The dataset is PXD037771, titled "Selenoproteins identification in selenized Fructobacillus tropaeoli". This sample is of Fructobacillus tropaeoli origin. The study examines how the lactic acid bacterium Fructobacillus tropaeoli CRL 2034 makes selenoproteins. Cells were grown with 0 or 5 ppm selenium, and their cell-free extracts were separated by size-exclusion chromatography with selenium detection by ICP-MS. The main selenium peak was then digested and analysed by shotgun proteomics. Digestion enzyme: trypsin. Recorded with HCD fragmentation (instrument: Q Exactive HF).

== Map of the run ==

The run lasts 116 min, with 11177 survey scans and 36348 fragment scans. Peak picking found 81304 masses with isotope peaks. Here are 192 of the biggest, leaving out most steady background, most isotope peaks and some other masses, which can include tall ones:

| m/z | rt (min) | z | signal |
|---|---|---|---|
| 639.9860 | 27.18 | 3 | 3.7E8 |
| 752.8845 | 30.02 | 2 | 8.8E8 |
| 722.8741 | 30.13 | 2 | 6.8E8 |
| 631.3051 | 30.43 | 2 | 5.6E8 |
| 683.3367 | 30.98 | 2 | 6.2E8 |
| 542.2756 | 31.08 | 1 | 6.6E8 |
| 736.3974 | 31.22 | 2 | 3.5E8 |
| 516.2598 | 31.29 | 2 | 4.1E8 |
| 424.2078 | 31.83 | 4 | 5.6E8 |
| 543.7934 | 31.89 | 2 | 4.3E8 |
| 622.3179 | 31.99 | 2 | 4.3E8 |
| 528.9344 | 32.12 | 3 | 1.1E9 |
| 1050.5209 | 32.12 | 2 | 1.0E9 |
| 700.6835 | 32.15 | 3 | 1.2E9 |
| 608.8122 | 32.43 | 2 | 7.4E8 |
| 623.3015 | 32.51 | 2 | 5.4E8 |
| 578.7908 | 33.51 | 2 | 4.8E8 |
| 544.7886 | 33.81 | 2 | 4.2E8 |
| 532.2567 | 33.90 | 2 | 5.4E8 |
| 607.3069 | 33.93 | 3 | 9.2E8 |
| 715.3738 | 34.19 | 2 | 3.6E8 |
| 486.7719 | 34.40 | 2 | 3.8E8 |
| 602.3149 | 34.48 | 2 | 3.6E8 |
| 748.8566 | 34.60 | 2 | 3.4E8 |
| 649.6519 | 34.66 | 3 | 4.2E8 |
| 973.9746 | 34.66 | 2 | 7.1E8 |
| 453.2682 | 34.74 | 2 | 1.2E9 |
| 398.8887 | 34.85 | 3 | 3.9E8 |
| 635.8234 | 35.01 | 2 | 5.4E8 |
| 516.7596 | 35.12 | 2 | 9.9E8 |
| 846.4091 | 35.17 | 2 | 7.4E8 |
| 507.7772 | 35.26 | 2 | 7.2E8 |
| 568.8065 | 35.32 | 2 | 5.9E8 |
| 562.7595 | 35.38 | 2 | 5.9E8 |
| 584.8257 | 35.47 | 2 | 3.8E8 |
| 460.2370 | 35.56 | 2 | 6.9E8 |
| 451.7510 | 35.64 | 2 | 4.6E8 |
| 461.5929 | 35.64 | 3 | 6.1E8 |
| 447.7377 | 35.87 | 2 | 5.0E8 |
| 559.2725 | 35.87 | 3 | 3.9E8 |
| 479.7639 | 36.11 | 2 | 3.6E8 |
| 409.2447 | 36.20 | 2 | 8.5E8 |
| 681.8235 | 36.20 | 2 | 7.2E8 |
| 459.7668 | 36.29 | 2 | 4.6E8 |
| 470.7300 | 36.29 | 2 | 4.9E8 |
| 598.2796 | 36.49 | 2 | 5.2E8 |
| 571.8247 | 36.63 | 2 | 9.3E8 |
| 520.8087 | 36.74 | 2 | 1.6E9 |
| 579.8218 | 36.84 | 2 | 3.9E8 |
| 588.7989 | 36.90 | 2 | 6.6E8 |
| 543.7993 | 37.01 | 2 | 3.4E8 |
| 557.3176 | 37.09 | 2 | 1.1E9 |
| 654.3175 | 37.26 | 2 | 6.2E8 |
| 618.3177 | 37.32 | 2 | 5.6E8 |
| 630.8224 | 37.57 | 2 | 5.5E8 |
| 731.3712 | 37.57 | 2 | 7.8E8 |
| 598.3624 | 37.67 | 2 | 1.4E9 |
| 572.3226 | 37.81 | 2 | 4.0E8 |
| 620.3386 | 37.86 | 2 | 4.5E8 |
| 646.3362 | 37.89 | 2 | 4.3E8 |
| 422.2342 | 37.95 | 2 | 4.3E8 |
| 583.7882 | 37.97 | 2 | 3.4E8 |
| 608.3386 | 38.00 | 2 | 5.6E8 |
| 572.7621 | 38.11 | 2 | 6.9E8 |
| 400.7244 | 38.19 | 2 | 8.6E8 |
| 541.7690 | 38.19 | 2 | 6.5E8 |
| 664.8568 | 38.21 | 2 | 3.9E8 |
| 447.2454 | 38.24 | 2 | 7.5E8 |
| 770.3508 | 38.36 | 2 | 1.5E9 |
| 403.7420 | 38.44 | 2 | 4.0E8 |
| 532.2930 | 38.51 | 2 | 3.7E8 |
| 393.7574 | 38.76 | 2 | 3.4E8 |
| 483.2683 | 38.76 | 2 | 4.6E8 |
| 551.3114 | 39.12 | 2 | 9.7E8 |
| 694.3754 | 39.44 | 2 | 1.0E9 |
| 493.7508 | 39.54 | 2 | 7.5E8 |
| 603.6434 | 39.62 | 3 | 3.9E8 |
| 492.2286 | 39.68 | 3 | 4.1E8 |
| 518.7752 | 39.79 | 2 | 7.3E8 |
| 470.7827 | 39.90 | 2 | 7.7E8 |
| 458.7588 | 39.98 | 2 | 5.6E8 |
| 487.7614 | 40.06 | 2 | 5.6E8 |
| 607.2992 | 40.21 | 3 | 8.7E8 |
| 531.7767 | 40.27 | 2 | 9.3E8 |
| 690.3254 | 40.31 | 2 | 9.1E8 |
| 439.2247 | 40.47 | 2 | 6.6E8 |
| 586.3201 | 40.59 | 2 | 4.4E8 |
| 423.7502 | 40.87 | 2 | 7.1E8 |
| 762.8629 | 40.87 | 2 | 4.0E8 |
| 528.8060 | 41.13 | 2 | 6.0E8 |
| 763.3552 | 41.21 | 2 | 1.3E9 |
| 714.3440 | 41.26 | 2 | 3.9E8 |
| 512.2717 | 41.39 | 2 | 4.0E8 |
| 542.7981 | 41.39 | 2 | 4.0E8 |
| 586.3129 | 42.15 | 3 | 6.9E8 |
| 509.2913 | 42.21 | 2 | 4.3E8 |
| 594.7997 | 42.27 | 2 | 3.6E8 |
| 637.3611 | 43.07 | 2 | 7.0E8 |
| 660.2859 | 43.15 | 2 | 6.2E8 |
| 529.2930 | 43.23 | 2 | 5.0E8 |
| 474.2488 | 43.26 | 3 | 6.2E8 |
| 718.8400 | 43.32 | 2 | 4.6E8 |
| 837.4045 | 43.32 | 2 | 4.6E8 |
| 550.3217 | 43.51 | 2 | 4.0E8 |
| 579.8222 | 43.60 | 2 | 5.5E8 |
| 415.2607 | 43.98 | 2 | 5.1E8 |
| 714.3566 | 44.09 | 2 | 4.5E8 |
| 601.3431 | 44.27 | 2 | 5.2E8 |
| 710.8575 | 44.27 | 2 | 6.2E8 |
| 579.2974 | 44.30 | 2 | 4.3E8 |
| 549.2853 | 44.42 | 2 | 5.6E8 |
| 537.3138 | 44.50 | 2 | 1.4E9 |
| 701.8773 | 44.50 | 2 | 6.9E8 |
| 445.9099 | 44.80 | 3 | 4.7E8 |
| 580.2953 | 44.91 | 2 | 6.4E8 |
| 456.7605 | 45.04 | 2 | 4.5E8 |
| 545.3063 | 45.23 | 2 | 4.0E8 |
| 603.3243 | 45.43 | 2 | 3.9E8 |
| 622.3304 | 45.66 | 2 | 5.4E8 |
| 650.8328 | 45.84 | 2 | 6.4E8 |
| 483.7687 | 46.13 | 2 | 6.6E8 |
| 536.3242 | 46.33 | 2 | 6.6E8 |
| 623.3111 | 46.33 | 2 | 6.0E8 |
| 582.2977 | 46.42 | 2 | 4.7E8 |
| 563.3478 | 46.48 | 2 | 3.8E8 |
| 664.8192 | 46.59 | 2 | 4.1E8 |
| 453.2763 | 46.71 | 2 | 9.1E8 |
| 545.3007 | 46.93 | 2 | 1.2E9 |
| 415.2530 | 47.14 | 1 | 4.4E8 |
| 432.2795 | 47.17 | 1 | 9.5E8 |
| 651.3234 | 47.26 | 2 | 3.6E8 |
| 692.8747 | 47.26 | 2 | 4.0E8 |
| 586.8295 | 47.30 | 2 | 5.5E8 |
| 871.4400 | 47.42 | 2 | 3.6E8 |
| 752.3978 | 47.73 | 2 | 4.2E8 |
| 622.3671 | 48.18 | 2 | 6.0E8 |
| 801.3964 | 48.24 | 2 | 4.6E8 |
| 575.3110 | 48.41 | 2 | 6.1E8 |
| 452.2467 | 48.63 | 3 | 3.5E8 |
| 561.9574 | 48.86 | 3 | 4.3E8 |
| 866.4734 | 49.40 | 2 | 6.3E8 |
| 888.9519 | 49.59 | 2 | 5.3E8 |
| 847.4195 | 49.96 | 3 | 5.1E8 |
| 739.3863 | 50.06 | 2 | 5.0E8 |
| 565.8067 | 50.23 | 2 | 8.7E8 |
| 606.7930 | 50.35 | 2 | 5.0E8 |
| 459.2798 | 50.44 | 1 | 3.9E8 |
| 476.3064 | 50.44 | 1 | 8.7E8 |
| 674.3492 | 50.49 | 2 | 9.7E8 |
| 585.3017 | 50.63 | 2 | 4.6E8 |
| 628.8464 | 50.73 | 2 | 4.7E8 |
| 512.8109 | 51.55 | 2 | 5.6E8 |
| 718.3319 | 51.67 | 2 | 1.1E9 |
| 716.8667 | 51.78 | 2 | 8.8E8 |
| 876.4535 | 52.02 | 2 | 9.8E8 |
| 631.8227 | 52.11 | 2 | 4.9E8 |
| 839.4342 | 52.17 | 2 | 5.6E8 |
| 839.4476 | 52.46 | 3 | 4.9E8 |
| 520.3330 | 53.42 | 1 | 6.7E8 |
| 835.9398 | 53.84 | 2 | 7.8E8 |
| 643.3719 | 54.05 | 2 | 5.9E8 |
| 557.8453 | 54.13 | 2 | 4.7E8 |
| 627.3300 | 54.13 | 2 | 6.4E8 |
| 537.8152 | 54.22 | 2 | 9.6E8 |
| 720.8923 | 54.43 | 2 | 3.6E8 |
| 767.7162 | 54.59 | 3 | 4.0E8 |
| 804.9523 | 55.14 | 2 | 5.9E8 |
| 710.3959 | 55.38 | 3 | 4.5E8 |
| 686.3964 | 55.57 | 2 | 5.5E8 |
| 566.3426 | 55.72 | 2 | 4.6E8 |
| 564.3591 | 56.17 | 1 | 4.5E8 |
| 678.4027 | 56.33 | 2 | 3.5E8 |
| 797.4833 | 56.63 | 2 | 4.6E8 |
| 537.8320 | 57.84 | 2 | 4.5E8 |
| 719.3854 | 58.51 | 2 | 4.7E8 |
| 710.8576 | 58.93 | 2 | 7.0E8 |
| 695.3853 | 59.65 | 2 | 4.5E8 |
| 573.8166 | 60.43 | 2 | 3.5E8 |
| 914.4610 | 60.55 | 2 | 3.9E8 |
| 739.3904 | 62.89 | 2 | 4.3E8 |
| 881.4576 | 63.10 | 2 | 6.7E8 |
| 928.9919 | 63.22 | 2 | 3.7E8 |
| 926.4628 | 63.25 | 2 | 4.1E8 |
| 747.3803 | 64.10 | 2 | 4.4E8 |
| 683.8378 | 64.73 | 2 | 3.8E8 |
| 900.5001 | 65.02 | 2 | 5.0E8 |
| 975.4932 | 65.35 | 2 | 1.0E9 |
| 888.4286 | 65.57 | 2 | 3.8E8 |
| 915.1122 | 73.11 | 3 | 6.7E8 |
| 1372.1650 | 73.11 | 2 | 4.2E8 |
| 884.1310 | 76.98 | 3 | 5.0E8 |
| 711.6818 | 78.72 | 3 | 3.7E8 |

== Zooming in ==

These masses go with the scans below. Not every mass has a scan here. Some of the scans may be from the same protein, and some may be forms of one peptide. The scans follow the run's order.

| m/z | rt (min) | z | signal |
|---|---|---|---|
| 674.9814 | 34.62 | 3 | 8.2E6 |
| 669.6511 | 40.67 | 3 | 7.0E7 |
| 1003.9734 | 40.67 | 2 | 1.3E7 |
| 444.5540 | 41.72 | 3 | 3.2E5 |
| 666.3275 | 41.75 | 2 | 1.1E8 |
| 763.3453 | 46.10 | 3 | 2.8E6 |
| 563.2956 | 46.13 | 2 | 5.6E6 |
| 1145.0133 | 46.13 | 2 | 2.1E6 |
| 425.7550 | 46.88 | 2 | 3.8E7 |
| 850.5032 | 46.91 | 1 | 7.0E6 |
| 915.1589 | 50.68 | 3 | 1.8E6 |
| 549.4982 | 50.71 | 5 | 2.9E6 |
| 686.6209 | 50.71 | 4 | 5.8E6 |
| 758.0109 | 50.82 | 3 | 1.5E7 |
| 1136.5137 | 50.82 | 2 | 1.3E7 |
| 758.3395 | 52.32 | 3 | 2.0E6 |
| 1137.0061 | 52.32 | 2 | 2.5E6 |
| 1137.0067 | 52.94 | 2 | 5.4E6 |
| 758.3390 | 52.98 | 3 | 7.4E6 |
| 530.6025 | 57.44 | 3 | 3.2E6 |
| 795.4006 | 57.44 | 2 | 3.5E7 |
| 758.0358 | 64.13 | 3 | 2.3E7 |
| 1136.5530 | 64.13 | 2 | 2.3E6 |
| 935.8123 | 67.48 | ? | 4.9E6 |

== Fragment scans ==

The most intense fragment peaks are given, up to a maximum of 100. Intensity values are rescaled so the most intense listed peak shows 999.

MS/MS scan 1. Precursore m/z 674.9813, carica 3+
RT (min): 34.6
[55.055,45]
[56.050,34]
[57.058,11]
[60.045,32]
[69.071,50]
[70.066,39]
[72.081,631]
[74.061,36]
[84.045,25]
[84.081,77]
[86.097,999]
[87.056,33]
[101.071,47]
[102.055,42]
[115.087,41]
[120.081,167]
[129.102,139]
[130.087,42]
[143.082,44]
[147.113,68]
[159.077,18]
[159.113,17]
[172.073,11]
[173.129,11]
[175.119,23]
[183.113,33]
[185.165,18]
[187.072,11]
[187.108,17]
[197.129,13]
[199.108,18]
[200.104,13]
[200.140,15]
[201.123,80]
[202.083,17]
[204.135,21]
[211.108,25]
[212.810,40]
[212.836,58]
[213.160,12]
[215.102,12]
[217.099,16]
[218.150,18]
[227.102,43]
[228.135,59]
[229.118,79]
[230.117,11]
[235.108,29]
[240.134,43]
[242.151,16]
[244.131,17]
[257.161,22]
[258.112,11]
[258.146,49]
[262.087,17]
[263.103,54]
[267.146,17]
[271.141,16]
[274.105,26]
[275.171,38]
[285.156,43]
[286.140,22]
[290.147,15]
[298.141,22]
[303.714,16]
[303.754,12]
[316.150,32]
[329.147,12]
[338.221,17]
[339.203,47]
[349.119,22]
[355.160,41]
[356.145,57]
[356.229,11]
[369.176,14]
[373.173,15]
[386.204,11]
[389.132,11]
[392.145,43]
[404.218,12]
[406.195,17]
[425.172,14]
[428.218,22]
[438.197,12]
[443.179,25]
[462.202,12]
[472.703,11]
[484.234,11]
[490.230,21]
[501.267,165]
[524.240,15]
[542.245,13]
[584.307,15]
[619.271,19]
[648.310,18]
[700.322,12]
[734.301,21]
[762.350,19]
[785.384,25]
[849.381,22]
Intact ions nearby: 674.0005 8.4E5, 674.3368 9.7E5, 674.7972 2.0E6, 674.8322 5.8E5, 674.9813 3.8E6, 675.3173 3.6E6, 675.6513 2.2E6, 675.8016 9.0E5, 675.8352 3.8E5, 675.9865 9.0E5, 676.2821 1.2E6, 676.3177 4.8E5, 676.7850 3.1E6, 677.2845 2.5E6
Annotation: 60.045 [imm. S]; 70.066 [imm. P]; 72.081 [imm. V]; 74.061 [y1^2]; 84.045 [imm. E-H2O]; 84.081 [imm. K-NH3]; 86.097 [imm. L/I]; 87.056 [imm. N]; 101.071 [imm. Q]; 102.055 [imm. E]; 120.081 [imm. F]; 129.102 [y1-H2O]; 130.087 [y1-NH3]; 147.113 [y1]; 159.113 [internal SV-CO]; 173.129 [internal IS-CO]; 183.113 [internal IS-H2O]; 185.165 [internal VI-CO]; 187.108 [internal SV]; 199.108 [internal PE-CO]; 201.123 [internal IS]; 202.083 [internal SN]; 213.160 [internal VI]; 227.102 [internal PE]; 235.108 [a2]; 257.161 [y2-H2O]; 258.112 [internal EQ]; 258.146 [y2-NH3]; 262.087 [internal NM(ox)]; 263.103 [b2]; 275.171 [y2]; 298.141 [internal ESV-H2O]; 316.150 [internal ESV]; 349.119 [internal SNM(ox)]; 355.160 [internal PEQ]; 356.145 [internal PEE]; 373.173 [internal DEK]; 386.204 [y3-H2O]; 392.145 [b3]; 404.218 [y3]; 438.197 [b7^2]; 443.179 [internal PEES]; 462.202 [internal ISNM(ox)]; 472.703 [b8-H2O^2]; 484.234 [y4-NH3]; 501.267 [y4]; 542.245 [internal PEESV]; 584.307 [y5-CH4SO]; 648.310 [y5]; 762.350 [y6]; 785.384 [y7-CH4SO]; 849.381 [y7]
Best match: FDEKPEESVISNM(ox)PEQK (confident, 99%)
Source protein: Aminopeptidase (pepN, A0A3F3H8L1)

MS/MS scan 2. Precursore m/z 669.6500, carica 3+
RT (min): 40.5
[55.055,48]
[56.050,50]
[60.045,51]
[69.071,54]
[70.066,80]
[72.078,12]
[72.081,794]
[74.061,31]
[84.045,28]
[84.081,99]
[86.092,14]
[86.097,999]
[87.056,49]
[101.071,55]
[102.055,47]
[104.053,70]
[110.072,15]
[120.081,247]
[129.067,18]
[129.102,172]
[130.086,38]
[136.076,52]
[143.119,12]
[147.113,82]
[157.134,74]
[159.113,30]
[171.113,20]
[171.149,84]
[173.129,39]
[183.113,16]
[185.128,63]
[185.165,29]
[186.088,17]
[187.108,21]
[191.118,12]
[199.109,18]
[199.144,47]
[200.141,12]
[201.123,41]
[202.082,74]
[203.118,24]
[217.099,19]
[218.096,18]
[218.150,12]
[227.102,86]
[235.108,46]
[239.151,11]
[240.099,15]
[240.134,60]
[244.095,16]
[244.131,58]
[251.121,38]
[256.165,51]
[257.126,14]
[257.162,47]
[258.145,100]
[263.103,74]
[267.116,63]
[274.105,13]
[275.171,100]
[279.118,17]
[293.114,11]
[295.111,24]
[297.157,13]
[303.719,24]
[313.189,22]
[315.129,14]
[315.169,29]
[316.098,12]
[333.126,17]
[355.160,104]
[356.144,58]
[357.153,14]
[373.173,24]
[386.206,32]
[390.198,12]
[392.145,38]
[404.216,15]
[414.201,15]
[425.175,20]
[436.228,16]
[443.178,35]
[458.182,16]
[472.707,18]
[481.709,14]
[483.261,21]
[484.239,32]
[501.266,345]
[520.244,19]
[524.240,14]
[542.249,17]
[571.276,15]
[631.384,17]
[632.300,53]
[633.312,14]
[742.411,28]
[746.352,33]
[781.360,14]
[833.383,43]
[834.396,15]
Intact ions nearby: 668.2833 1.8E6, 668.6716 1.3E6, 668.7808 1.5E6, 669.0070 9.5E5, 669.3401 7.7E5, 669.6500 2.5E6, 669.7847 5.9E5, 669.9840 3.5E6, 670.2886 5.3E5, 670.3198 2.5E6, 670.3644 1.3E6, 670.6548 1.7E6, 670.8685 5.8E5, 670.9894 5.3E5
Against scan 1, this peptide measures about 15.99 Da lighter. Recurring here: that scan's b2, b3, y1, y1^2, y2, y3 and y4. Moved by the same mass: that scan's y6 to 746.352, y7 to 833.383.
Annotation: 60.045 [imm. S]; 70.066 [imm. P]; 72.081 [imm. V]; 74.061 [y1^2]; 84.045 [imm. E-H2O]; 84.081 [imm. K-NH3]; 86.097 [imm. L/I]; 87.056 [imm. N]; 101.071 [imm. Q]; 102.055 [imm. E]; 104.053 [imm. M]; 120.081 [imm. F]; 129.102 [y1-H2O]; 130.086 [y1-NH3]; 147.113 [y1]; 159.113 [internal SV-CO]; 173.129 [internal IS-CO]; 183.113 [internal IS-H2O]; 187.108 [internal SV]; 199.109 [internal PE-CO]; 201.123 [internal IS]; 202.082 [internal SN]; 227.102 [internal PE]; 235.108 [a2]; 257.162 [y2-H2O]; 258.145 [y2-NH3]; 263.103 [b2]; 275.171 [y2]; 355.160 [internal PEQ]; 356.144 [internal PEE]; 373.173 [internal DEK]; 386.206 [y3-H2O]; 392.145 [b3]; 404.216 [y3]; 443.178 [internal PEES]; 472.707 [b8-H2O^2]; 481.709 [b8^2]; 483.261 [y4-H2O]; 484.239 [y4-NH3]; 501.266 [y4]; 520.244 [b4]; 542.249 [internal PEESV]; 746.352 [y6]; 833.383 [y7]
Best match: FDEKPEESVISNMPEQK (confident, 99%)
Source protein: Aminopeptidase (pepN, A0A3F3H8L1)

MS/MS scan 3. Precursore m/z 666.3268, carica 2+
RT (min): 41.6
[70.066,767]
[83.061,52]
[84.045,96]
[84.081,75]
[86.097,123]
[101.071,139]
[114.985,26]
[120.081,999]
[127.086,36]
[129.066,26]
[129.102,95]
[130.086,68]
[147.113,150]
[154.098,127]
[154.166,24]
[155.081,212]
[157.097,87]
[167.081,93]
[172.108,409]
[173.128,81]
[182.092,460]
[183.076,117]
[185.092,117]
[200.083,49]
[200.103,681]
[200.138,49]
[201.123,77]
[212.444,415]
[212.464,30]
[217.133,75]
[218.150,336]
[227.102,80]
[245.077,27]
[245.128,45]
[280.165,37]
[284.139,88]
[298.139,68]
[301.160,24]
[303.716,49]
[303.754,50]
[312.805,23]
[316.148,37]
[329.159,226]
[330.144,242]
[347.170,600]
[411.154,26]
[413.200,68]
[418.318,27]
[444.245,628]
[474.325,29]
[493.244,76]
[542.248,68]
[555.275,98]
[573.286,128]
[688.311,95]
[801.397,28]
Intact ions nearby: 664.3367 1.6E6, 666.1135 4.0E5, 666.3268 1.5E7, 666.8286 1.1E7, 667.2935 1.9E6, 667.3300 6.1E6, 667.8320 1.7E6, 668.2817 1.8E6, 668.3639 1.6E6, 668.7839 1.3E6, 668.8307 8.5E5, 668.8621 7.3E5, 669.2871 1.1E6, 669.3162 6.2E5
Annotation: 70.066 [imm. P]; 84.045 [imm. E-H2O]; 84.081 [imm. K-NH3]; 86.097 [imm. L/I]; 101.071 [a1]; 120.081 [imm. F]; 129.102 [y1-H2O]; 130.086 [y1-NH3]; 147.113 [y1]; 157.097 [internal PS-CO]; 167.081 [internal PS-H2O]; 172.108 [a2]; 182.092 [b2-H2O]; 183.076 [b2-NH3]; 185.092 [internal PS]; 200.103 [b2]; 200.138 [y2-H2O]; 201.123 [y2-NH3]; 217.133 [internal FP-CO]; 218.150 [y2]; 227.102 [internal EP]; 245.077 [internal DE]; 245.128 [internal FP]; 298.139 [internal PEA]; 316.148 [internal SID]; 329.159 [b3-H2O]; 330.144 [b3-NH3]; 347.170 [b3]; 413.200 [internal PSID]; 444.245 [y4]; 493.244 [y9^2]; 542.248 [internal PSIDE]; 555.275 [y5-H2O]; 573.286 [y5]; 688.311 [y6]; 801.397 [y7]
Best match: QAFPSIDEPEAK (confident, 99%)
Source protein: Aminopeptidase (pepN, A0A3F3H8L1)

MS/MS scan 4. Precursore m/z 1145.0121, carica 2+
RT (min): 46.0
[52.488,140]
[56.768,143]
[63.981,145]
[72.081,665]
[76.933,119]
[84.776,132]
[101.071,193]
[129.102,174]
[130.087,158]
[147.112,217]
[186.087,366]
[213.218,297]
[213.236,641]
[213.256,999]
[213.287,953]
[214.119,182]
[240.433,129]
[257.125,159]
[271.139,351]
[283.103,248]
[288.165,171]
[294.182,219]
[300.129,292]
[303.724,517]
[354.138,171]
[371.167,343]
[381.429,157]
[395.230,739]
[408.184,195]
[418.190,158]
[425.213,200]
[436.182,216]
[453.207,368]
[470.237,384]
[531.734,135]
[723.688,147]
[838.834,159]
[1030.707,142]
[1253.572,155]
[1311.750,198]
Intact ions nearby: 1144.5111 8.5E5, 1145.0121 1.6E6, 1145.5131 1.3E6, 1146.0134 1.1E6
Annotation: 72.081 [imm. V]; 101.071 [imm. Q]; 129.102 [y1-H2O]; 130.087 [y1-NH3]; 147.112 [y1]; 214.119 [b2]; 257.125 [internal GQA]; 271.139 [b3]; 294.182 [y2]; 300.129 [internal NGQ]; 371.167 [internal NGQA]; 395.230 [y3]; 453.207 [b5-NH3]; 470.237 [b5]
Best match: VNGQAVDFTM(ox)DNDQDQVTFK via the M+1 peak (probable, 90%)
Source protein: Aminopeptidase (pepN, A0A3F3H8L1)

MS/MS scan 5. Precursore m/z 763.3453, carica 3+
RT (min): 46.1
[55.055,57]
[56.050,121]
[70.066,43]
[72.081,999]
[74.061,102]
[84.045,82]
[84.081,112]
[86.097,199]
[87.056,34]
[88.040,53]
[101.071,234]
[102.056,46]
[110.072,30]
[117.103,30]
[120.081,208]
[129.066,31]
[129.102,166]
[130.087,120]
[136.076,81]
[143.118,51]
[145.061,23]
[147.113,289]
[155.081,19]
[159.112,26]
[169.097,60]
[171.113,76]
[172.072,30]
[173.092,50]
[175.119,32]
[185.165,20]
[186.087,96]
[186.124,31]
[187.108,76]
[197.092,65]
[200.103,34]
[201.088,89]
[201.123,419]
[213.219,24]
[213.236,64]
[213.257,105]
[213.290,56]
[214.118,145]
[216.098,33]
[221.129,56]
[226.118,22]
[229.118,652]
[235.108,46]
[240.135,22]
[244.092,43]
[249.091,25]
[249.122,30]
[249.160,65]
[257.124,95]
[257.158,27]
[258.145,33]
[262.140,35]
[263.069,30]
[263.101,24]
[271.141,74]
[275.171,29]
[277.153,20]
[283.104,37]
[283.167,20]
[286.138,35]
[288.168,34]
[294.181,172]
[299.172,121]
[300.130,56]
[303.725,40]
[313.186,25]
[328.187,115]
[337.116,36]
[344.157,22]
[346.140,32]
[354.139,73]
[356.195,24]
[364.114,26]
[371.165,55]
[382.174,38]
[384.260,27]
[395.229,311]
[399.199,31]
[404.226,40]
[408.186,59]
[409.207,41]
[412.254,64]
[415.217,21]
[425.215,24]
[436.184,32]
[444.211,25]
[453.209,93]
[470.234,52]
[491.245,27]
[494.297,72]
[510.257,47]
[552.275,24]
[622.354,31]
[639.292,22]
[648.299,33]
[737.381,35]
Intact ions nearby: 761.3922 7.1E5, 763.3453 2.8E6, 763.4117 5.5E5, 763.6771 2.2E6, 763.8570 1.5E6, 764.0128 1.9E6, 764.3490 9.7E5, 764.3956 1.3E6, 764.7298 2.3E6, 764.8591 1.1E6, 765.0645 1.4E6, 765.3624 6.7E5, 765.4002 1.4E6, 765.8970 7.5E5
Annotation: 72.081 [imm. V]; 74.061 [y1^2]; 84.045 [imm. Q-NH3]; 84.081 [imm. K-NH3]; 87.056 [imm. N]; 88.040 [imm. D]; 101.071 [imm. Q]; 120.081 [imm. F]; 129.102 [y1-H2O]; 130.087 [y1-NH3]; 147.113 [y1]; 186.124 [a2]; 197.092 [b2-NH3]; 214.118 [b2]; 257.124 [internal GQA]; 271.141 [b3]; 277.153 [y2-NH3]; 286.138 [internal AVD]; 294.181 [y2]; 299.172 [internal QAV]; 300.130 [internal NGQ]; 356.195 [internal GQAV]; 371.165 [internal NGQA]; 382.174 [b4-NH3]; 395.229 [y3]; 399.199 [b4]; 444.211 [internal DQVT]; 453.209 [b5-NH3]; 470.234 [b5]; 494.297 [y4]; 552.275 [b6-NH3]; 622.354 [y5]; 737.381 [y6]
Best match: VNGQAVDFTM(ox)DNDQDQVTFK (confident, 99%)
Source protein: Aminopeptidase (pepN, A0A3F3H8L1)

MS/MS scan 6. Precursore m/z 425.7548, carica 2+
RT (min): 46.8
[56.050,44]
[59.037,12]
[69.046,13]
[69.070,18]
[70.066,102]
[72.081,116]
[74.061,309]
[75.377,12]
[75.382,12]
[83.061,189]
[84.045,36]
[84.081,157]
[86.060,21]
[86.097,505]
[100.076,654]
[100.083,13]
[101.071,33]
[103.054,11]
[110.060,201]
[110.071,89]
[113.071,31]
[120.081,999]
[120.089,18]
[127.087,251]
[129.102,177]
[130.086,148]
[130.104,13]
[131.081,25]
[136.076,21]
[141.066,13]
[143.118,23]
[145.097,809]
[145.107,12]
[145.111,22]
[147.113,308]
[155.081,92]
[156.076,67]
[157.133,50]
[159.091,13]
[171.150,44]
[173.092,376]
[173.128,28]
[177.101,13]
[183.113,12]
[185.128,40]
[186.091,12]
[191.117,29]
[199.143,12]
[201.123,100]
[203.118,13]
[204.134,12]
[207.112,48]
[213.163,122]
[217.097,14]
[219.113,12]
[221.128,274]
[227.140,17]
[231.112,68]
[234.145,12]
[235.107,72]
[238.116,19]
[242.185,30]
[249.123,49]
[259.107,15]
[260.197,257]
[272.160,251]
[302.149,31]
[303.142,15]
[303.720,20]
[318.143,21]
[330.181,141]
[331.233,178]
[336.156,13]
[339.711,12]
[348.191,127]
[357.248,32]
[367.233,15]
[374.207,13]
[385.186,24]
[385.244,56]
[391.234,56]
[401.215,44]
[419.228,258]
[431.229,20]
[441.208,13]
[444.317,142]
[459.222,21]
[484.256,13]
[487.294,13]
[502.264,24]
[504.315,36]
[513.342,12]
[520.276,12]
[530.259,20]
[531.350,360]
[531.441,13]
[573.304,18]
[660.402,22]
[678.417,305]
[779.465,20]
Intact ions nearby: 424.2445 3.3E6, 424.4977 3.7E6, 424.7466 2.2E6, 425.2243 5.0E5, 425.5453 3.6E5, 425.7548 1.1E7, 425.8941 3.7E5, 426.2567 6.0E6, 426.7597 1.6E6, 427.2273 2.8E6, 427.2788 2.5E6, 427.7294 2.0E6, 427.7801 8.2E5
Annotation: 74.061 [imm. T]; 84.081 [imm. K-NH3]; 86.097 [imm. L/I]; 120.081 [imm. F]; 129.102 [y1-H2O]; 130.086 [y1-NH3]; 130.104 [y1-H2O M+1]; 145.097 [a2]; 147.113 [y1]; 155.081 [b2-H2O]; 157.133 [internal LA-CO]; 173.092 [b2]; 173.128 [internal SL-CO]; 183.113 [internal SL-H2O]; 185.128 [internal LA]; 201.123 [internal SL]; 207.112 [internal FS-CO]; 217.097 [internal FS-H2O]; 221.128 [internal TF-CO]; 231.112 [internal TF-H2O]; 235.107 [internal FS]; 242.185 [y2-H2O]; 249.123 [internal TF]; 260.197 [y2]; 272.160 [internal SLA]; 302.149 [b3-H2O]; 318.143 [internal TFS-H2O]; 330.181 [internal FSL-H2O]; 331.233 [y3]; 336.156 [internal TFS]; 339.711 [y6^2]; 348.191 [internal FSL]; 385.244 [internal SLAI]; 419.228 [internal FSLA]; 444.317 [y4]; 502.264 [b5-H2O]; 513.342 [y5-H2O]; 520.276 [b5]; 531.350 [y5]; 573.304 [b6-H2O]; 660.402 [y6-H2O]; 678.417 [y6]; 779.465 [y7]
Best match: ATFSLAIK (confident, 99%)
Source protein: Aminopeptidase (pepN, A0A3F3H8L1)

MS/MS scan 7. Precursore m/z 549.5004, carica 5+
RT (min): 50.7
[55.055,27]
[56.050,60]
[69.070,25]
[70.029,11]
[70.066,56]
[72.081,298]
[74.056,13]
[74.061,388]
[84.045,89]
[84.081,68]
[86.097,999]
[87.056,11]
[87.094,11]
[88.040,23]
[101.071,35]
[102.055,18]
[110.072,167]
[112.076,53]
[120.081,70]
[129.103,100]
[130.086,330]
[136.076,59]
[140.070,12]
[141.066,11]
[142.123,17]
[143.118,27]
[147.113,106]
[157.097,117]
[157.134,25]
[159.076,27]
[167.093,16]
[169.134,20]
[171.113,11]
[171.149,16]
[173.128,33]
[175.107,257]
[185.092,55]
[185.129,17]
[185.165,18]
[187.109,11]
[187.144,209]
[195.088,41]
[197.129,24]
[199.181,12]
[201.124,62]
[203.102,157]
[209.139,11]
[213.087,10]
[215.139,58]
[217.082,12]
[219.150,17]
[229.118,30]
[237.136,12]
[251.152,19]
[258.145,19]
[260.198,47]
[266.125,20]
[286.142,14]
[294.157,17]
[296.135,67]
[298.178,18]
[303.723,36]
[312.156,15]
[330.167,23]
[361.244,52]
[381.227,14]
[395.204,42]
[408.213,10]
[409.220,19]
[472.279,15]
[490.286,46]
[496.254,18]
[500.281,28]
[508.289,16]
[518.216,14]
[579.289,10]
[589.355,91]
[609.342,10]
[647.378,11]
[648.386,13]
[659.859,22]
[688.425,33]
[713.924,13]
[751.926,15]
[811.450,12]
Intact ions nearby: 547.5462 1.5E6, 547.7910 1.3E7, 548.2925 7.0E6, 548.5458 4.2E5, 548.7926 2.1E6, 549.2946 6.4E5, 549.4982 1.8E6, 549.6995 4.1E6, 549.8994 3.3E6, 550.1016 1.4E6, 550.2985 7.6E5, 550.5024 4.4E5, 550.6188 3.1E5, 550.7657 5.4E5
Annotation: 72.081 [imm. V]; 74.061 [y1^2]; 84.045 [imm. E-H2O]; 84.081 [imm. K-NH3]; 86.097 [imm. L/I]; 88.040 [imm. D]; 101.071 [imm. Q]; 102.055 [imm. E]; 110.072 [imm. H]; 129.103 [y1-H2O]; 130.086 [y1-NH3]; 141.066 [internal TG-H2O]; 147.113 [y1]; 157.134 [internal LA-CO]; 159.076 [internal TG]; 167.093 [internal GH-CO]; 173.128 [internal VT-CO]; 175.107 [a2]; 185.092 [b2-H2O]; 185.129 [internal LA]; 187.144 [internal TI-CO]; 195.088 [internal GH]; 197.129 [internal TI-H2O]; 201.124 [internal VT]; 203.102 [b2]; 215.139 [internal TI]; 217.082 [internal TD]; 229.118 [internal DL]; 237.136 [y4-NH3^2]; 251.152 [internal LH]; 260.198 [y2]; 266.125 [internal HQ]; 294.157 [internal GHV]; 296.135 [internal TGH]; 298.178 [b3-H2O]; 312.156 [internal TDL-H2O]; 330.167 [internal TDL]; 361.244 [y3]; 395.204 [internal TGHV]; 409.220 [internal ITGH]; 472.279 [y4-H2O]; 490.286 [y4]; 589.355 [y5]; 659.859 [y11^2]; 688.425 [y6]; 751.926 [y13^2]
Best match: TTITGHVTTTDLALHQHDLVVETLK (probable, 90%)
Source protein: Aminopeptidase (pepN, A0A3F3H8L1)

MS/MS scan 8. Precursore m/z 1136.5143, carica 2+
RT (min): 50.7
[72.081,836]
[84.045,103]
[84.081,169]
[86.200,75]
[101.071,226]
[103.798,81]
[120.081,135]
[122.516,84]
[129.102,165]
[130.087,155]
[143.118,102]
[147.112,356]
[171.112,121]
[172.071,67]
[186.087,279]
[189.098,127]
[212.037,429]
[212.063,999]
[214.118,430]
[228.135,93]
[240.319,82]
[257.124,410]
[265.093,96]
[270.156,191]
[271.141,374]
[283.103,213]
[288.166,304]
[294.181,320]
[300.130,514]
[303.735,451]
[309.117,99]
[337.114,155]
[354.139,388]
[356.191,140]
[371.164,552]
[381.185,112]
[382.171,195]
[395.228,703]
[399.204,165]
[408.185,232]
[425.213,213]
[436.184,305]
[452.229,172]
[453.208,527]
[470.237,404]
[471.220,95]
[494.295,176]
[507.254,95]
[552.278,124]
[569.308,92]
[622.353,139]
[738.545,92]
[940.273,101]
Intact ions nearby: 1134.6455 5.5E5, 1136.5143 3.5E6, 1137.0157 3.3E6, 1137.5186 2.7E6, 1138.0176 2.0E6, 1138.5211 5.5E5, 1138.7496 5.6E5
Against scan 5, the neutral mass is about 16.00 Da lighter. Recurring here: that scan's b3, b4, b5, y1, y2, y3, y4 and y5.
Annotation: 72.081 [imm. V]; 84.045 [imm. Q-NH3]; 84.081 [imm. K-NH3]; 101.071 [imm. Q]; 120.081 [imm. F]; 129.102 [y1-H2O]; 130.087 [y1-NH3]; 143.118 [internal AV-CO]; 147.112 [y1]; 171.112 [internal AV]; 172.071 [internal NG]; 186.087 [internal GQ]; 214.118 [b2]; 228.135 [internal QV]; 257.124 [internal GQA]; 271.141 [b3]; 294.181 [y2]; 300.130 [internal NGQ]; 356.191 [internal GQAV]; 371.164 [internal NGQA]; 381.185 [b4-H2O]; 382.171 [b4-NH3]; 395.228 [y3]; 399.204 [b4]; 452.229 [b5-H2O]; 453.208 [b5-NH3]; 470.237 [b5]; 471.220 [internal QDQV]; 494.295 [y4]; 552.278 [b6-NH3]; 569.308 [b6]; 622.353 [y5]
Best match: VNGQAVDFTMDNDQDQVTFK (confident, 99%)
Source protein: Aminopeptidase (pepN, A0A3F3H8L1)

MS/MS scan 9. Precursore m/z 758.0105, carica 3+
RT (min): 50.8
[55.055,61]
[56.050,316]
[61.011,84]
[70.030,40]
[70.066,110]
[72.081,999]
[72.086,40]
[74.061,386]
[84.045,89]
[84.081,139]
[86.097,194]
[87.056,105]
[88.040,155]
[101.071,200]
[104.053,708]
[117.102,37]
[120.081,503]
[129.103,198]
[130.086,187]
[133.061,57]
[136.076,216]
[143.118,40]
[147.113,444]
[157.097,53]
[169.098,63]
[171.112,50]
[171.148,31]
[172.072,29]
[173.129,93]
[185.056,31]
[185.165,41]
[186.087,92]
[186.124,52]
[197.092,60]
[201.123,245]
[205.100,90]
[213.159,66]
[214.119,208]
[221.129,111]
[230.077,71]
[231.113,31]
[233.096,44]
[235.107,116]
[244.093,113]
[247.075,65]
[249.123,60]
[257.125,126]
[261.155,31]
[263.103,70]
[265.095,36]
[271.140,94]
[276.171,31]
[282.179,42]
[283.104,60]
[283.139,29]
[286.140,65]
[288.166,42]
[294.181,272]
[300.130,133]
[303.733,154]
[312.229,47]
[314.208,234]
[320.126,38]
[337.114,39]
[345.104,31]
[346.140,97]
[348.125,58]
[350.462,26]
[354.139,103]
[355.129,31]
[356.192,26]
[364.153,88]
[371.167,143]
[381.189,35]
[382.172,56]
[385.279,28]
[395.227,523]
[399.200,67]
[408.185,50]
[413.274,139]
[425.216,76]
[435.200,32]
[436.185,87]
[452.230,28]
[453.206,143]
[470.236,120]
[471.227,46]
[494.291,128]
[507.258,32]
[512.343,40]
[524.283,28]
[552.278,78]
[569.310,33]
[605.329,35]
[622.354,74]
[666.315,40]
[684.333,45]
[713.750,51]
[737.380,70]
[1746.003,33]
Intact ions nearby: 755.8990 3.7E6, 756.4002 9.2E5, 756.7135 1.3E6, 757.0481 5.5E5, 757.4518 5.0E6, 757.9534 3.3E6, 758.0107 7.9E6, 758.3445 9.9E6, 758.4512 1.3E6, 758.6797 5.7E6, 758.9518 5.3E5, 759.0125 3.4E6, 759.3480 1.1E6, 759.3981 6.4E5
The same neutral mass as scan 8, in a different charge state and at about the same time. The peaks in common include that scan's b4, b5, b6, y1, y2, y3, y4 and y5.
Annotation: 72.081 [imm. V]; 74.061 [y1^2]; 84.045 [imm. Q-NH3]; 84.081 [imm. K-NH3]; 87.056 [imm. N]; 88.040 [imm. D]; 101.071 [imm. Q]; 104.053 [imm. M]; 120.081 [imm. F]; 129.103 [y1-H2O]; 130.086 [y1-NH3]; 143.118 [internal AV-CO]; 147.113 [y1]; 171.112 [internal AV]; 172.072 [internal NG]; 173.129 [internal VT-CO]; 186.087 [internal GQ]; 186.124 [a2]; 197.092 [b2-NH3]; 201.123 [internal VT]; 205.100 [internal TM-CO]; 214.119 [b2]; 221.129 [internal FT-CO]; 230.077 [internal DN]; 231.113 [internal FT-H2O]; 233.096 [internal TM]; 235.107 [internal DF-CO]; 244.093 [internal DQ]; 247.075 [internal MD]; 249.123 [internal FT]; 257.125 [internal GQA]; 263.103 [internal DF]; 271.140 [b3]; 276.171 [y2-H2O]; 286.140 [internal AVD]; 294.181 [y2]; 300.130 [internal NGQ]; 345.104 [internal DND]; 346.140 [internal DFT-H2O]; 348.125 [internal TMD]; 356.192 [internal GQAV]; 364.153 [internal DFT]; 371.167 [internal NGQA]; 381.189 [b4-H2O]; 382.172 [b4-NH3]; 395.227 [y3]; 399.200 [b4]; 452.230 [b5-H2O]; 453.206 [b5-NH3]; 470.236 [b5]; 494.291 [y4]; 552.278 [b6-NH3]; 569.310 [b6]; 605.329 [y5-NH3]; 622.354 [y5]; 666.315 [b7-H2O]; 684.333 [b7]; 737.380 [y6]
Best match: VNGQAVDFTMDNDQDQVTFK (confident, 99%)
Source protein: Aminopeptidase (pepN, A0A3F3H8L1)

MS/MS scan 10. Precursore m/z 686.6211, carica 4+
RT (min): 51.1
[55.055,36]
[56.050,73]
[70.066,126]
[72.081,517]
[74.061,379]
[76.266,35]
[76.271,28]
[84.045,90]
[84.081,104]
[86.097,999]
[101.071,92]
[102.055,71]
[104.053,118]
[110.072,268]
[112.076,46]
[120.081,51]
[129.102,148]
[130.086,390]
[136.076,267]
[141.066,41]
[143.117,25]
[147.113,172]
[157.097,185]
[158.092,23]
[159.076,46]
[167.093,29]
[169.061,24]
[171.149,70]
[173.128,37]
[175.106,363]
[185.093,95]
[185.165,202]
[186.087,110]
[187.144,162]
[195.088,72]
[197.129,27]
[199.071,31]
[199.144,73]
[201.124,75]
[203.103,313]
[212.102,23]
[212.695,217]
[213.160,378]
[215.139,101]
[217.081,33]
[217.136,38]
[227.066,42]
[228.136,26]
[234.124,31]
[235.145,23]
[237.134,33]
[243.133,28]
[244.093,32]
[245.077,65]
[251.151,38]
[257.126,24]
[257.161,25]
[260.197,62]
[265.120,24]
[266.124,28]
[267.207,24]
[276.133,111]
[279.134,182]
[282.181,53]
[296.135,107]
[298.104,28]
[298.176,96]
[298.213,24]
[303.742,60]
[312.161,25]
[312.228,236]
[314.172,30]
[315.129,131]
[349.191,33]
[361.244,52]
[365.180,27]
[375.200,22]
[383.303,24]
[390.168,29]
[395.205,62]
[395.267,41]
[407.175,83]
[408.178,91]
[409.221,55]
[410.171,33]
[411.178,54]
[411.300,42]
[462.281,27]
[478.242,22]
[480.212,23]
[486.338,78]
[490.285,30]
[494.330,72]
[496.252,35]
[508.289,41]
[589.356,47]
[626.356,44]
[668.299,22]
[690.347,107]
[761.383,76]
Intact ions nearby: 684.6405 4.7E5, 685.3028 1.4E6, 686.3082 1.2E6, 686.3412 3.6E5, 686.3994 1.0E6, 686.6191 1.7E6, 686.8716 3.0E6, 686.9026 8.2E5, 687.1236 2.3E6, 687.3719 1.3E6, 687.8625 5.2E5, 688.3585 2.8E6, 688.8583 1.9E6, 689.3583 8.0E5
Same neutral mass as scan 7, at another charge and at about the same time. Recurring here: scan 7's b2, y1, y1^2, y2, y3, y4 and y5.
Annotation: 72.081 [imm. V]; 74.061 [y1^2]; 84.045 [imm. E-H2O]; 84.081 [imm. K-NH3]; 86.097 [imm. L/I]; 101.071 [imm. Q]; 102.055 [imm. E]; 110.072 [imm. H]; 129.102 [y1-H2O]; 130.086 [y1-NH3]; 147.113 [y1]; 175.106 [a2]; 185.093 [b2-H2O]; 203.103 [b2]; 237.134 [y4-NH3^2]; 260.197 [y2]; 296.135 [internal TGH]; 298.176 [b3-H2O]; 298.213 [internal LAL]; 312.228 [internal LVV]; 361.244 [y3]; 395.205 [internal TGHV]; 409.221 [internal ITGH]; 490.285 [y4]; 589.356 [y5]
Best match: TTITGHVTTTDLALHQHDLVVETLK (probable, 90%)
Source protein: Aminopeptidase (pepN, A0A3F3H8L1)

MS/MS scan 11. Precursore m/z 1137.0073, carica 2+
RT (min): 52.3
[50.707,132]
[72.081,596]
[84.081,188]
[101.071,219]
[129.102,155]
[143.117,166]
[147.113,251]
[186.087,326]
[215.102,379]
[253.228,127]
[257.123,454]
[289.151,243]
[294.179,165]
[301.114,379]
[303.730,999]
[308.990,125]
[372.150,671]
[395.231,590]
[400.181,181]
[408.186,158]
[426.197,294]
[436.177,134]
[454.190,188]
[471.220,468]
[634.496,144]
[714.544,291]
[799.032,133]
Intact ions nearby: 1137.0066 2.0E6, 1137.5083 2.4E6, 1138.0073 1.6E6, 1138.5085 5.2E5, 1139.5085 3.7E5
Against scan 8, the neutral mass is about 0.99 Da heavier. The peaks in common include scan 8's y1, y2 and y3. Shifted by that mass: that scan's b2 to 215.102, b4 to 400.181, b5 to 471.220.
Annotation: 72.081 [imm. V]; 84.081 [imm. K-NH3]; 101.071 [imm. Q]; 129.102 [y1-H2O]; 147.113 [y1]; 215.102 [b2]; 257.123 [internal GQA]; 294.179 [y2]; 301.114 [internal N(deam)GQ]; 372.150 [internal QDQ]; 395.231 [y3]; 400.181 [b4]; 454.190 [b5-NH3]; 471.220 [b5]
Best match: VN(deam)GQAVDFTMDNDQDQVTFK (probable, 85%); alternatively anything else (unlikely, 15%)
Source protein: Aminopeptidase (pepN, A0A3F3H8L1)

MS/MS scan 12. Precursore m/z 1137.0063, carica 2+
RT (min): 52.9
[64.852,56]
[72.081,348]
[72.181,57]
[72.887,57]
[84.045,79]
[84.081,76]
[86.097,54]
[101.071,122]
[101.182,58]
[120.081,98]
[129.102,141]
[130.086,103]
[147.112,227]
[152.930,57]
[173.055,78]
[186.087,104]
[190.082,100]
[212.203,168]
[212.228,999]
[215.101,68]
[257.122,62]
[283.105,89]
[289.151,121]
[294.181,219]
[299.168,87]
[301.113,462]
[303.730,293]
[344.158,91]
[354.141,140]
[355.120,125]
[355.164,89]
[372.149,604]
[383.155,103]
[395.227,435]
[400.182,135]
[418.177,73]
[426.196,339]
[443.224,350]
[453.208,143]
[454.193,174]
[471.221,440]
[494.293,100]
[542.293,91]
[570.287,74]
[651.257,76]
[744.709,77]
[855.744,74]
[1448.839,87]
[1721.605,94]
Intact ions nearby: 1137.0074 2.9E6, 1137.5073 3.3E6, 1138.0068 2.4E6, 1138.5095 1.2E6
The same precursor as scan 11. Shared peaks include scan 11's b2, b4, b5, y1, y2 and y3.
Annotation: 72.081 [imm. V]; 84.045 [imm. Q-NH3]; 84.081 [imm. K-NH3]; 101.071 [imm. Q]; 120.081 [imm. F]; 129.102 [y1-H2O]; 130.086 [y1-NH3]; 147.112 [y1]; 215.101 [b2]; 257.122 [internal GQA]; 294.181 [y2]; 301.113 [internal N(deam)GQ]; 372.149 [internal QDQ]; 383.155 [b4-NH3]; 395.227 [y3]; 400.182 [b4]; 443.224 [a5]; 453.208 [b5-H2O]; 454.193 [b5-NH3]; 471.221 [b5]; 494.293 [y4]; 542.293 [a6]; 570.287 [b6]
Best match: VN(deam)GQAVDFTMDNDQDQVTFK (probable, 90%)
Source protein: Aminopeptidase (pepN, A0A3F3H8L1)

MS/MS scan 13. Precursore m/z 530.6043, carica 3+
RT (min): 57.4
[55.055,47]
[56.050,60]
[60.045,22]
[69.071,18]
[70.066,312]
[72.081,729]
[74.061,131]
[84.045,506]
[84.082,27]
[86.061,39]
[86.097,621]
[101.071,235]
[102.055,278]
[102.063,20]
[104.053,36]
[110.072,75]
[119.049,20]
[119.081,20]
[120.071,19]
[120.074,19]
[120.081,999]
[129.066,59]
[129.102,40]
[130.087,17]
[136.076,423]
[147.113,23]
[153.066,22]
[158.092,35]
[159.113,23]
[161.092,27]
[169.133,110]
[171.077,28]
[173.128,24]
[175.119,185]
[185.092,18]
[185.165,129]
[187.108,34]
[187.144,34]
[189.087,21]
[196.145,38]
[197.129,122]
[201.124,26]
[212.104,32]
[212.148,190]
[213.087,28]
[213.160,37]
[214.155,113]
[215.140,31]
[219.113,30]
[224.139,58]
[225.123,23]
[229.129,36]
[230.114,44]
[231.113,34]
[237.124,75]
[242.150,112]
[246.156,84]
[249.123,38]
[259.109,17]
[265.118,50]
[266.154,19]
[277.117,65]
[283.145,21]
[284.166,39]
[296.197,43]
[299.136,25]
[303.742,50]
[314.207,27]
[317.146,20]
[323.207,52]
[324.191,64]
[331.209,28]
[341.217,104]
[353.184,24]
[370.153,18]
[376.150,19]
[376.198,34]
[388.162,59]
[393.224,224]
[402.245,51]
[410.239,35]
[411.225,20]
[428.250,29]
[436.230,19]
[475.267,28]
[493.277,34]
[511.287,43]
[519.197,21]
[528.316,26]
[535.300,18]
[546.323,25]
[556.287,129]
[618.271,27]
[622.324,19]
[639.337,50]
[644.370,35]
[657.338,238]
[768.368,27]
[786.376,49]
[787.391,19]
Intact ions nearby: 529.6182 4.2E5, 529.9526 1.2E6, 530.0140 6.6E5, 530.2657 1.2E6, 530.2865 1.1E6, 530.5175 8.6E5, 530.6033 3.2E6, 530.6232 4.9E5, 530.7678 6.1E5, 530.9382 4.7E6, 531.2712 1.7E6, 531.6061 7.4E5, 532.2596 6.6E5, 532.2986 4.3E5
Annotation: 60.045 [imm. S]; 72.081 [imm. V]; 74.061 [imm. T]; 84.045 [imm. E-H2O]; 86.097 [imm. L/I]; 101.071 [a1]; 102.055 [imm. E]; 120.081 [imm. F]; 136.076 [imm. Y]; 158.092 [y1-NH3]; 159.113 [internal VS-CO]; 161.092 [internal ST-CO]; 171.077 [internal ST-H2O]; 175.119 [y1]; 185.165 [internal LV-CO]; 187.108 [internal VS]; 189.087 [internal ST]; 212.104 [internal TQ-H2O]; 213.160 [internal LV]; 214.155 [a2]; 219.113 [internal FA]; 224.139 [b2-H2O]; 225.123 [b2-NH3]; 229.129 [y2-NH3]; 230.114 [internal TQ]; 237.124 [internal TY-CO]; 242.150 [b2]; 246.156 [y2]; 249.123 [internal FE-CO]; 259.109 [internal FE-H2O]; 265.118 [internal TY]; 277.117 [internal FE]; 299.136 [internal STQ-H2O]; 317.146 [internal STQ]; 323.207 [b3-H2O]; 324.191 [b3-NH3]; 341.217 [b3]; 376.198 [y3-NH3]; 393.224 [y3]; 410.239 [b4-H2O]; 411.225 [b4-NH3]; 428.250 [b4]; 511.287 [b5-H2O]; 556.287 [y4]; 657.338 [y5]; 768.368 [y6-H2O]; 786.376 [y6]; 787.391 [b7-NH3]
Best match: QLVSTQFETYFAR (confident, 99%)
Source protein: Aminopeptidase (pepN, A0A3F3H8L1)

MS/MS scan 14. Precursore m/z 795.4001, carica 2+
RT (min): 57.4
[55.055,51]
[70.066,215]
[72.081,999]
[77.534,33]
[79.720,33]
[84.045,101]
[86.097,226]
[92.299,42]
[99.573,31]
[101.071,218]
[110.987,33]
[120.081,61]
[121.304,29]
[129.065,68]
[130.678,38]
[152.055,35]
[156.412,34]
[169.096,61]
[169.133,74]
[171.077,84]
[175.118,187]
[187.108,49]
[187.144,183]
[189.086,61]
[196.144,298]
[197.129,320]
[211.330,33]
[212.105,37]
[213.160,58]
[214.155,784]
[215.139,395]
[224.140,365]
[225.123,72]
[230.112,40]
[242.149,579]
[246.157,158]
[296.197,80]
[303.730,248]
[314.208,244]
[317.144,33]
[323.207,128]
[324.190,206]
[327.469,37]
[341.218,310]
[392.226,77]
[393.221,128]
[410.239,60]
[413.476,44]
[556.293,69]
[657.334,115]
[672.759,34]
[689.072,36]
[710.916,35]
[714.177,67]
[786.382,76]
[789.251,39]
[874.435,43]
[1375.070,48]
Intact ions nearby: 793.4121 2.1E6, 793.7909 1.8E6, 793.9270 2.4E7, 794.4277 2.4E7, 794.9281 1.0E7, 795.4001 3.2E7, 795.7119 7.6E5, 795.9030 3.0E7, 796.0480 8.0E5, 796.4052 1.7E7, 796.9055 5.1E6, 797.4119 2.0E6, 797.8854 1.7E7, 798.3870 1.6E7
The same neutral mass as scan 13, in a different charge state and at about the same time. The peaks in common include that scan's b2, b3, y1, y2, y3, y4, y5 and y6.
Annotation: 72.081 [imm. V]; 84.045 [imm. E-H2O]; 86.097 [imm. L/I]; 101.071 [a1]; 120.081 [imm. F]; 169.096 [internal VS-H2O]; 171.077 [internal ST-H2O]; 175.118 [y1]; 187.108 [internal VS]; 189.086 [internal ST]; 213.160 [internal LV]; 214.155 [a2]; 224.140 [b2-H2O]; 225.123 [b2-NH3]; 230.112 [internal TQ]; 242.149 [b2]; 246.157 [y2]; 317.144 [internal STQ]; 323.207 [b3-H2O]; 324.190 [b3-NH3]; 341.218 [b3]; 393.221 [y3]; 410.239 [b4-H2O]; 556.293 [y4]; 657.334 [y5]; 786.382 [y6]
Best match: QLVSTQFETYFAR (confident, 99%)
Source protein: Aminopeptidase (pepN, A0A3F3H8L1)

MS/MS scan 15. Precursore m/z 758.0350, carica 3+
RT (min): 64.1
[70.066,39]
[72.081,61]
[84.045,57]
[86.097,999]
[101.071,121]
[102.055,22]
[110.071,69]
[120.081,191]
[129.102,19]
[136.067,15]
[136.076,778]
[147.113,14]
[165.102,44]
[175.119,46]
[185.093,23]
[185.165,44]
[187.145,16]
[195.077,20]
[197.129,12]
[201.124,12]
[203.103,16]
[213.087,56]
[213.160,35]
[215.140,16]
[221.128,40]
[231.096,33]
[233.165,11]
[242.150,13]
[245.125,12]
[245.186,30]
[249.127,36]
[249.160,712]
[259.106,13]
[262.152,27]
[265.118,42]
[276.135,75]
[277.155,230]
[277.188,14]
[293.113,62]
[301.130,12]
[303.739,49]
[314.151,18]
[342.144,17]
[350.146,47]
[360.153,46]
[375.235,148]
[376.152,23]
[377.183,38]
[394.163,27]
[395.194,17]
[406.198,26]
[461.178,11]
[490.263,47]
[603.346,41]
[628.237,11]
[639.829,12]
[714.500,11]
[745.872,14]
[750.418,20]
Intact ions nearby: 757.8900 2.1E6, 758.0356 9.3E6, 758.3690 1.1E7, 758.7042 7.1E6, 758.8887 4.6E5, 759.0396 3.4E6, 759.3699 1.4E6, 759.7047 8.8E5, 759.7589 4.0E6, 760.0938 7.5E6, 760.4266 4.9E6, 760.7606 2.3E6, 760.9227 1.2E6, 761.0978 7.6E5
Annotation: 70.066 [imm. P]; 84.045 [imm. E-H2O]; 86.097 [imm. L/I]; 101.071 [imm. Q]; 102.055 [imm. E]; 110.071 [imm. H]; 120.081 [imm. F]; 136.076 [imm. Y]; 175.119 [y1]; 185.093 [internal PD-CO]; 201.124 [internal IS]; 203.103 [internal ET-CO]; 213.087 [internal PD]; 231.096 [internal ET]; 245.125 [y2-NH3]; 249.160 [a2]; 262.152 [y2]; 265.118 [internal YE-CO]; 276.135 [internal FQ]; 277.155 [b2]; 293.113 [internal YE]; 301.130 [internal HY]; 350.146 [internal PDH]; 375.235 [y3]; 376.152 [internal YET-H2O]; 377.183 [internal TFQ]; 394.163 [internal YET]; 406.198 [b3]; 490.263 [y4]; 603.346 [y5]; 628.237 [internal PDHYD]; 639.829 [y10^2]; 745.872 [y12^2]; 750.418 [y6]
Best match: LYETFQPDHYDLFLDISR (confident, 99%)
Source protein: Aminopeptidase (pepN, A0A3F3H8L1)

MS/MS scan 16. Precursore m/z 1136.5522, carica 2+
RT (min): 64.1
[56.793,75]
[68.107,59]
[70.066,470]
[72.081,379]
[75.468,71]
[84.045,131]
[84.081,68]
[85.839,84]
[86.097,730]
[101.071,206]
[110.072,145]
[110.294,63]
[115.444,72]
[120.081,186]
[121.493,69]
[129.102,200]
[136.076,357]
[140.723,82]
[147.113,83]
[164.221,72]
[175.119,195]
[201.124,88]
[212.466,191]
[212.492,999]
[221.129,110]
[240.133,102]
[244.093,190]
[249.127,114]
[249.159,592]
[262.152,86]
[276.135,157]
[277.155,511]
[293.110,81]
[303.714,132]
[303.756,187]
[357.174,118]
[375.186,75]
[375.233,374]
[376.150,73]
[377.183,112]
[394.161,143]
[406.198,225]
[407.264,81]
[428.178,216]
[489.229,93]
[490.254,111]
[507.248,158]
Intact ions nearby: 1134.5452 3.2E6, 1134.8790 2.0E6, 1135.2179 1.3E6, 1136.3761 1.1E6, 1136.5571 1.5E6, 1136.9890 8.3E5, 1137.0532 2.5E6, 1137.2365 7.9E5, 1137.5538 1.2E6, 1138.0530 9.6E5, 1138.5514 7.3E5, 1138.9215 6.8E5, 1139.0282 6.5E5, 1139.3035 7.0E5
Same neutral mass as scan 15, in a different charge state and at about the same time. Recurring here: scan 15's b2, b3, y1, y2, y3 and y4.
Annotation: 70.066 [imm. P]; 84.045 [imm. E-H2O]; 86.097 [imm. L/I]; 101.071 [imm. Q]; 110.072 [imm. H]; 120.081 [imm. F]; 136.076 [imm. Y]; 175.119 [y1]; 201.124 [internal IS]; 249.159 [a2]; 262.152 [y2]; 276.135 [internal FQ]; 277.155 [b2]; 375.233 [y3]; 376.150 [internal YET-H2O]; 377.183 [internal TFQ]; 394.161 [internal YET]; 406.198 [b3]; 489.229 [b4-H2O]; 490.254 [y4]; 507.248 [b4]
Best match: LYETFQPDHYDLFLDISR (probable, 90%)
Source protein: Aminopeptidase (pepN, A0A3F3H8L1)

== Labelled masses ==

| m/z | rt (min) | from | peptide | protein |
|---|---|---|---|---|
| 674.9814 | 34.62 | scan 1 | FDEKPEESVISNM(ox)PEQK | pepN |
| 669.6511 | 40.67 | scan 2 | FDEKPEESVISNMPEQK | pepN |
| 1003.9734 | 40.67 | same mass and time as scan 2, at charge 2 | FDEKPEESVISNMPEQK | pepN |
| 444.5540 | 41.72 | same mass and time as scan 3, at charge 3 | QAFPSIDEPEAK | pepN |
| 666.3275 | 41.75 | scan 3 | QAFPSIDEPEAK | pepN |
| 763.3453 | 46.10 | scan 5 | VNGQAVDFTM(ox)DNDQDQVTFK | pepN |
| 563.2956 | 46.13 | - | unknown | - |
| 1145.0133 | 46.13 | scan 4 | VNGQAVDFTM(ox)DNDQDQVTFK via the M+1 peak | pepN |
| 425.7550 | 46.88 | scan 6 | ATFSLAIK | pepN |
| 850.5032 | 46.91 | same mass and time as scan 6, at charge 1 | ATFSLAIK | pepN |
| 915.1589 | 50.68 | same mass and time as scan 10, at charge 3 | TTITGHVTTTDLALHQHDLVVETLK | pepN |
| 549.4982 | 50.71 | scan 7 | TTITGHVTTTDLALHQHDLVVETLK | pepN |
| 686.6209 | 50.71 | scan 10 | TTITGHVTTTDLALHQHDLVVETLK | pepN |
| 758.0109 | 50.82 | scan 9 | VNGQAVDFTMDNDQDQVTFK | pepN |
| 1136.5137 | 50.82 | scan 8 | VNGQAVDFTMDNDQDQVTFK | pepN |
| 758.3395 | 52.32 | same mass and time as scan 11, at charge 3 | VN(deam)GQAVDFTMDNDQDQVTFK | pepN |
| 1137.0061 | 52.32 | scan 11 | VN(deam)GQAVDFTMDNDQDQVTFK | pepN |
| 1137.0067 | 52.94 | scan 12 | VN(deam)GQAVDFTMDNDQDQVTFK | pepN |
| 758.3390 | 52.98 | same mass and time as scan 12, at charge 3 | VN(deam)GQAVDFTMDNDQDQVTFK | pepN |
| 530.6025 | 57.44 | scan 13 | QLVSTQFETYFAR | pepN |
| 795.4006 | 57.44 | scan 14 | QLVSTQFETYFAR | pepN |
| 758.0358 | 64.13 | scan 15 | LYETFQPDHYDLFLDISR | pepN |
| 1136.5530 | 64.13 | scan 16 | LYETFQPDHYDLFLDISR | pepN |
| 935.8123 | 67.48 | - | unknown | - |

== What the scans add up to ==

- Scans 1, 2, 3, 4, 5, 6, 7, 8, 9, 10, 11, 12, 13, 14, 15 and 16: 7 peptides of Aminopeptidase (pepN, A0A3F3H8L1). These scans cover residues 7-24, 33-77 and 114-163 of its 850 residues.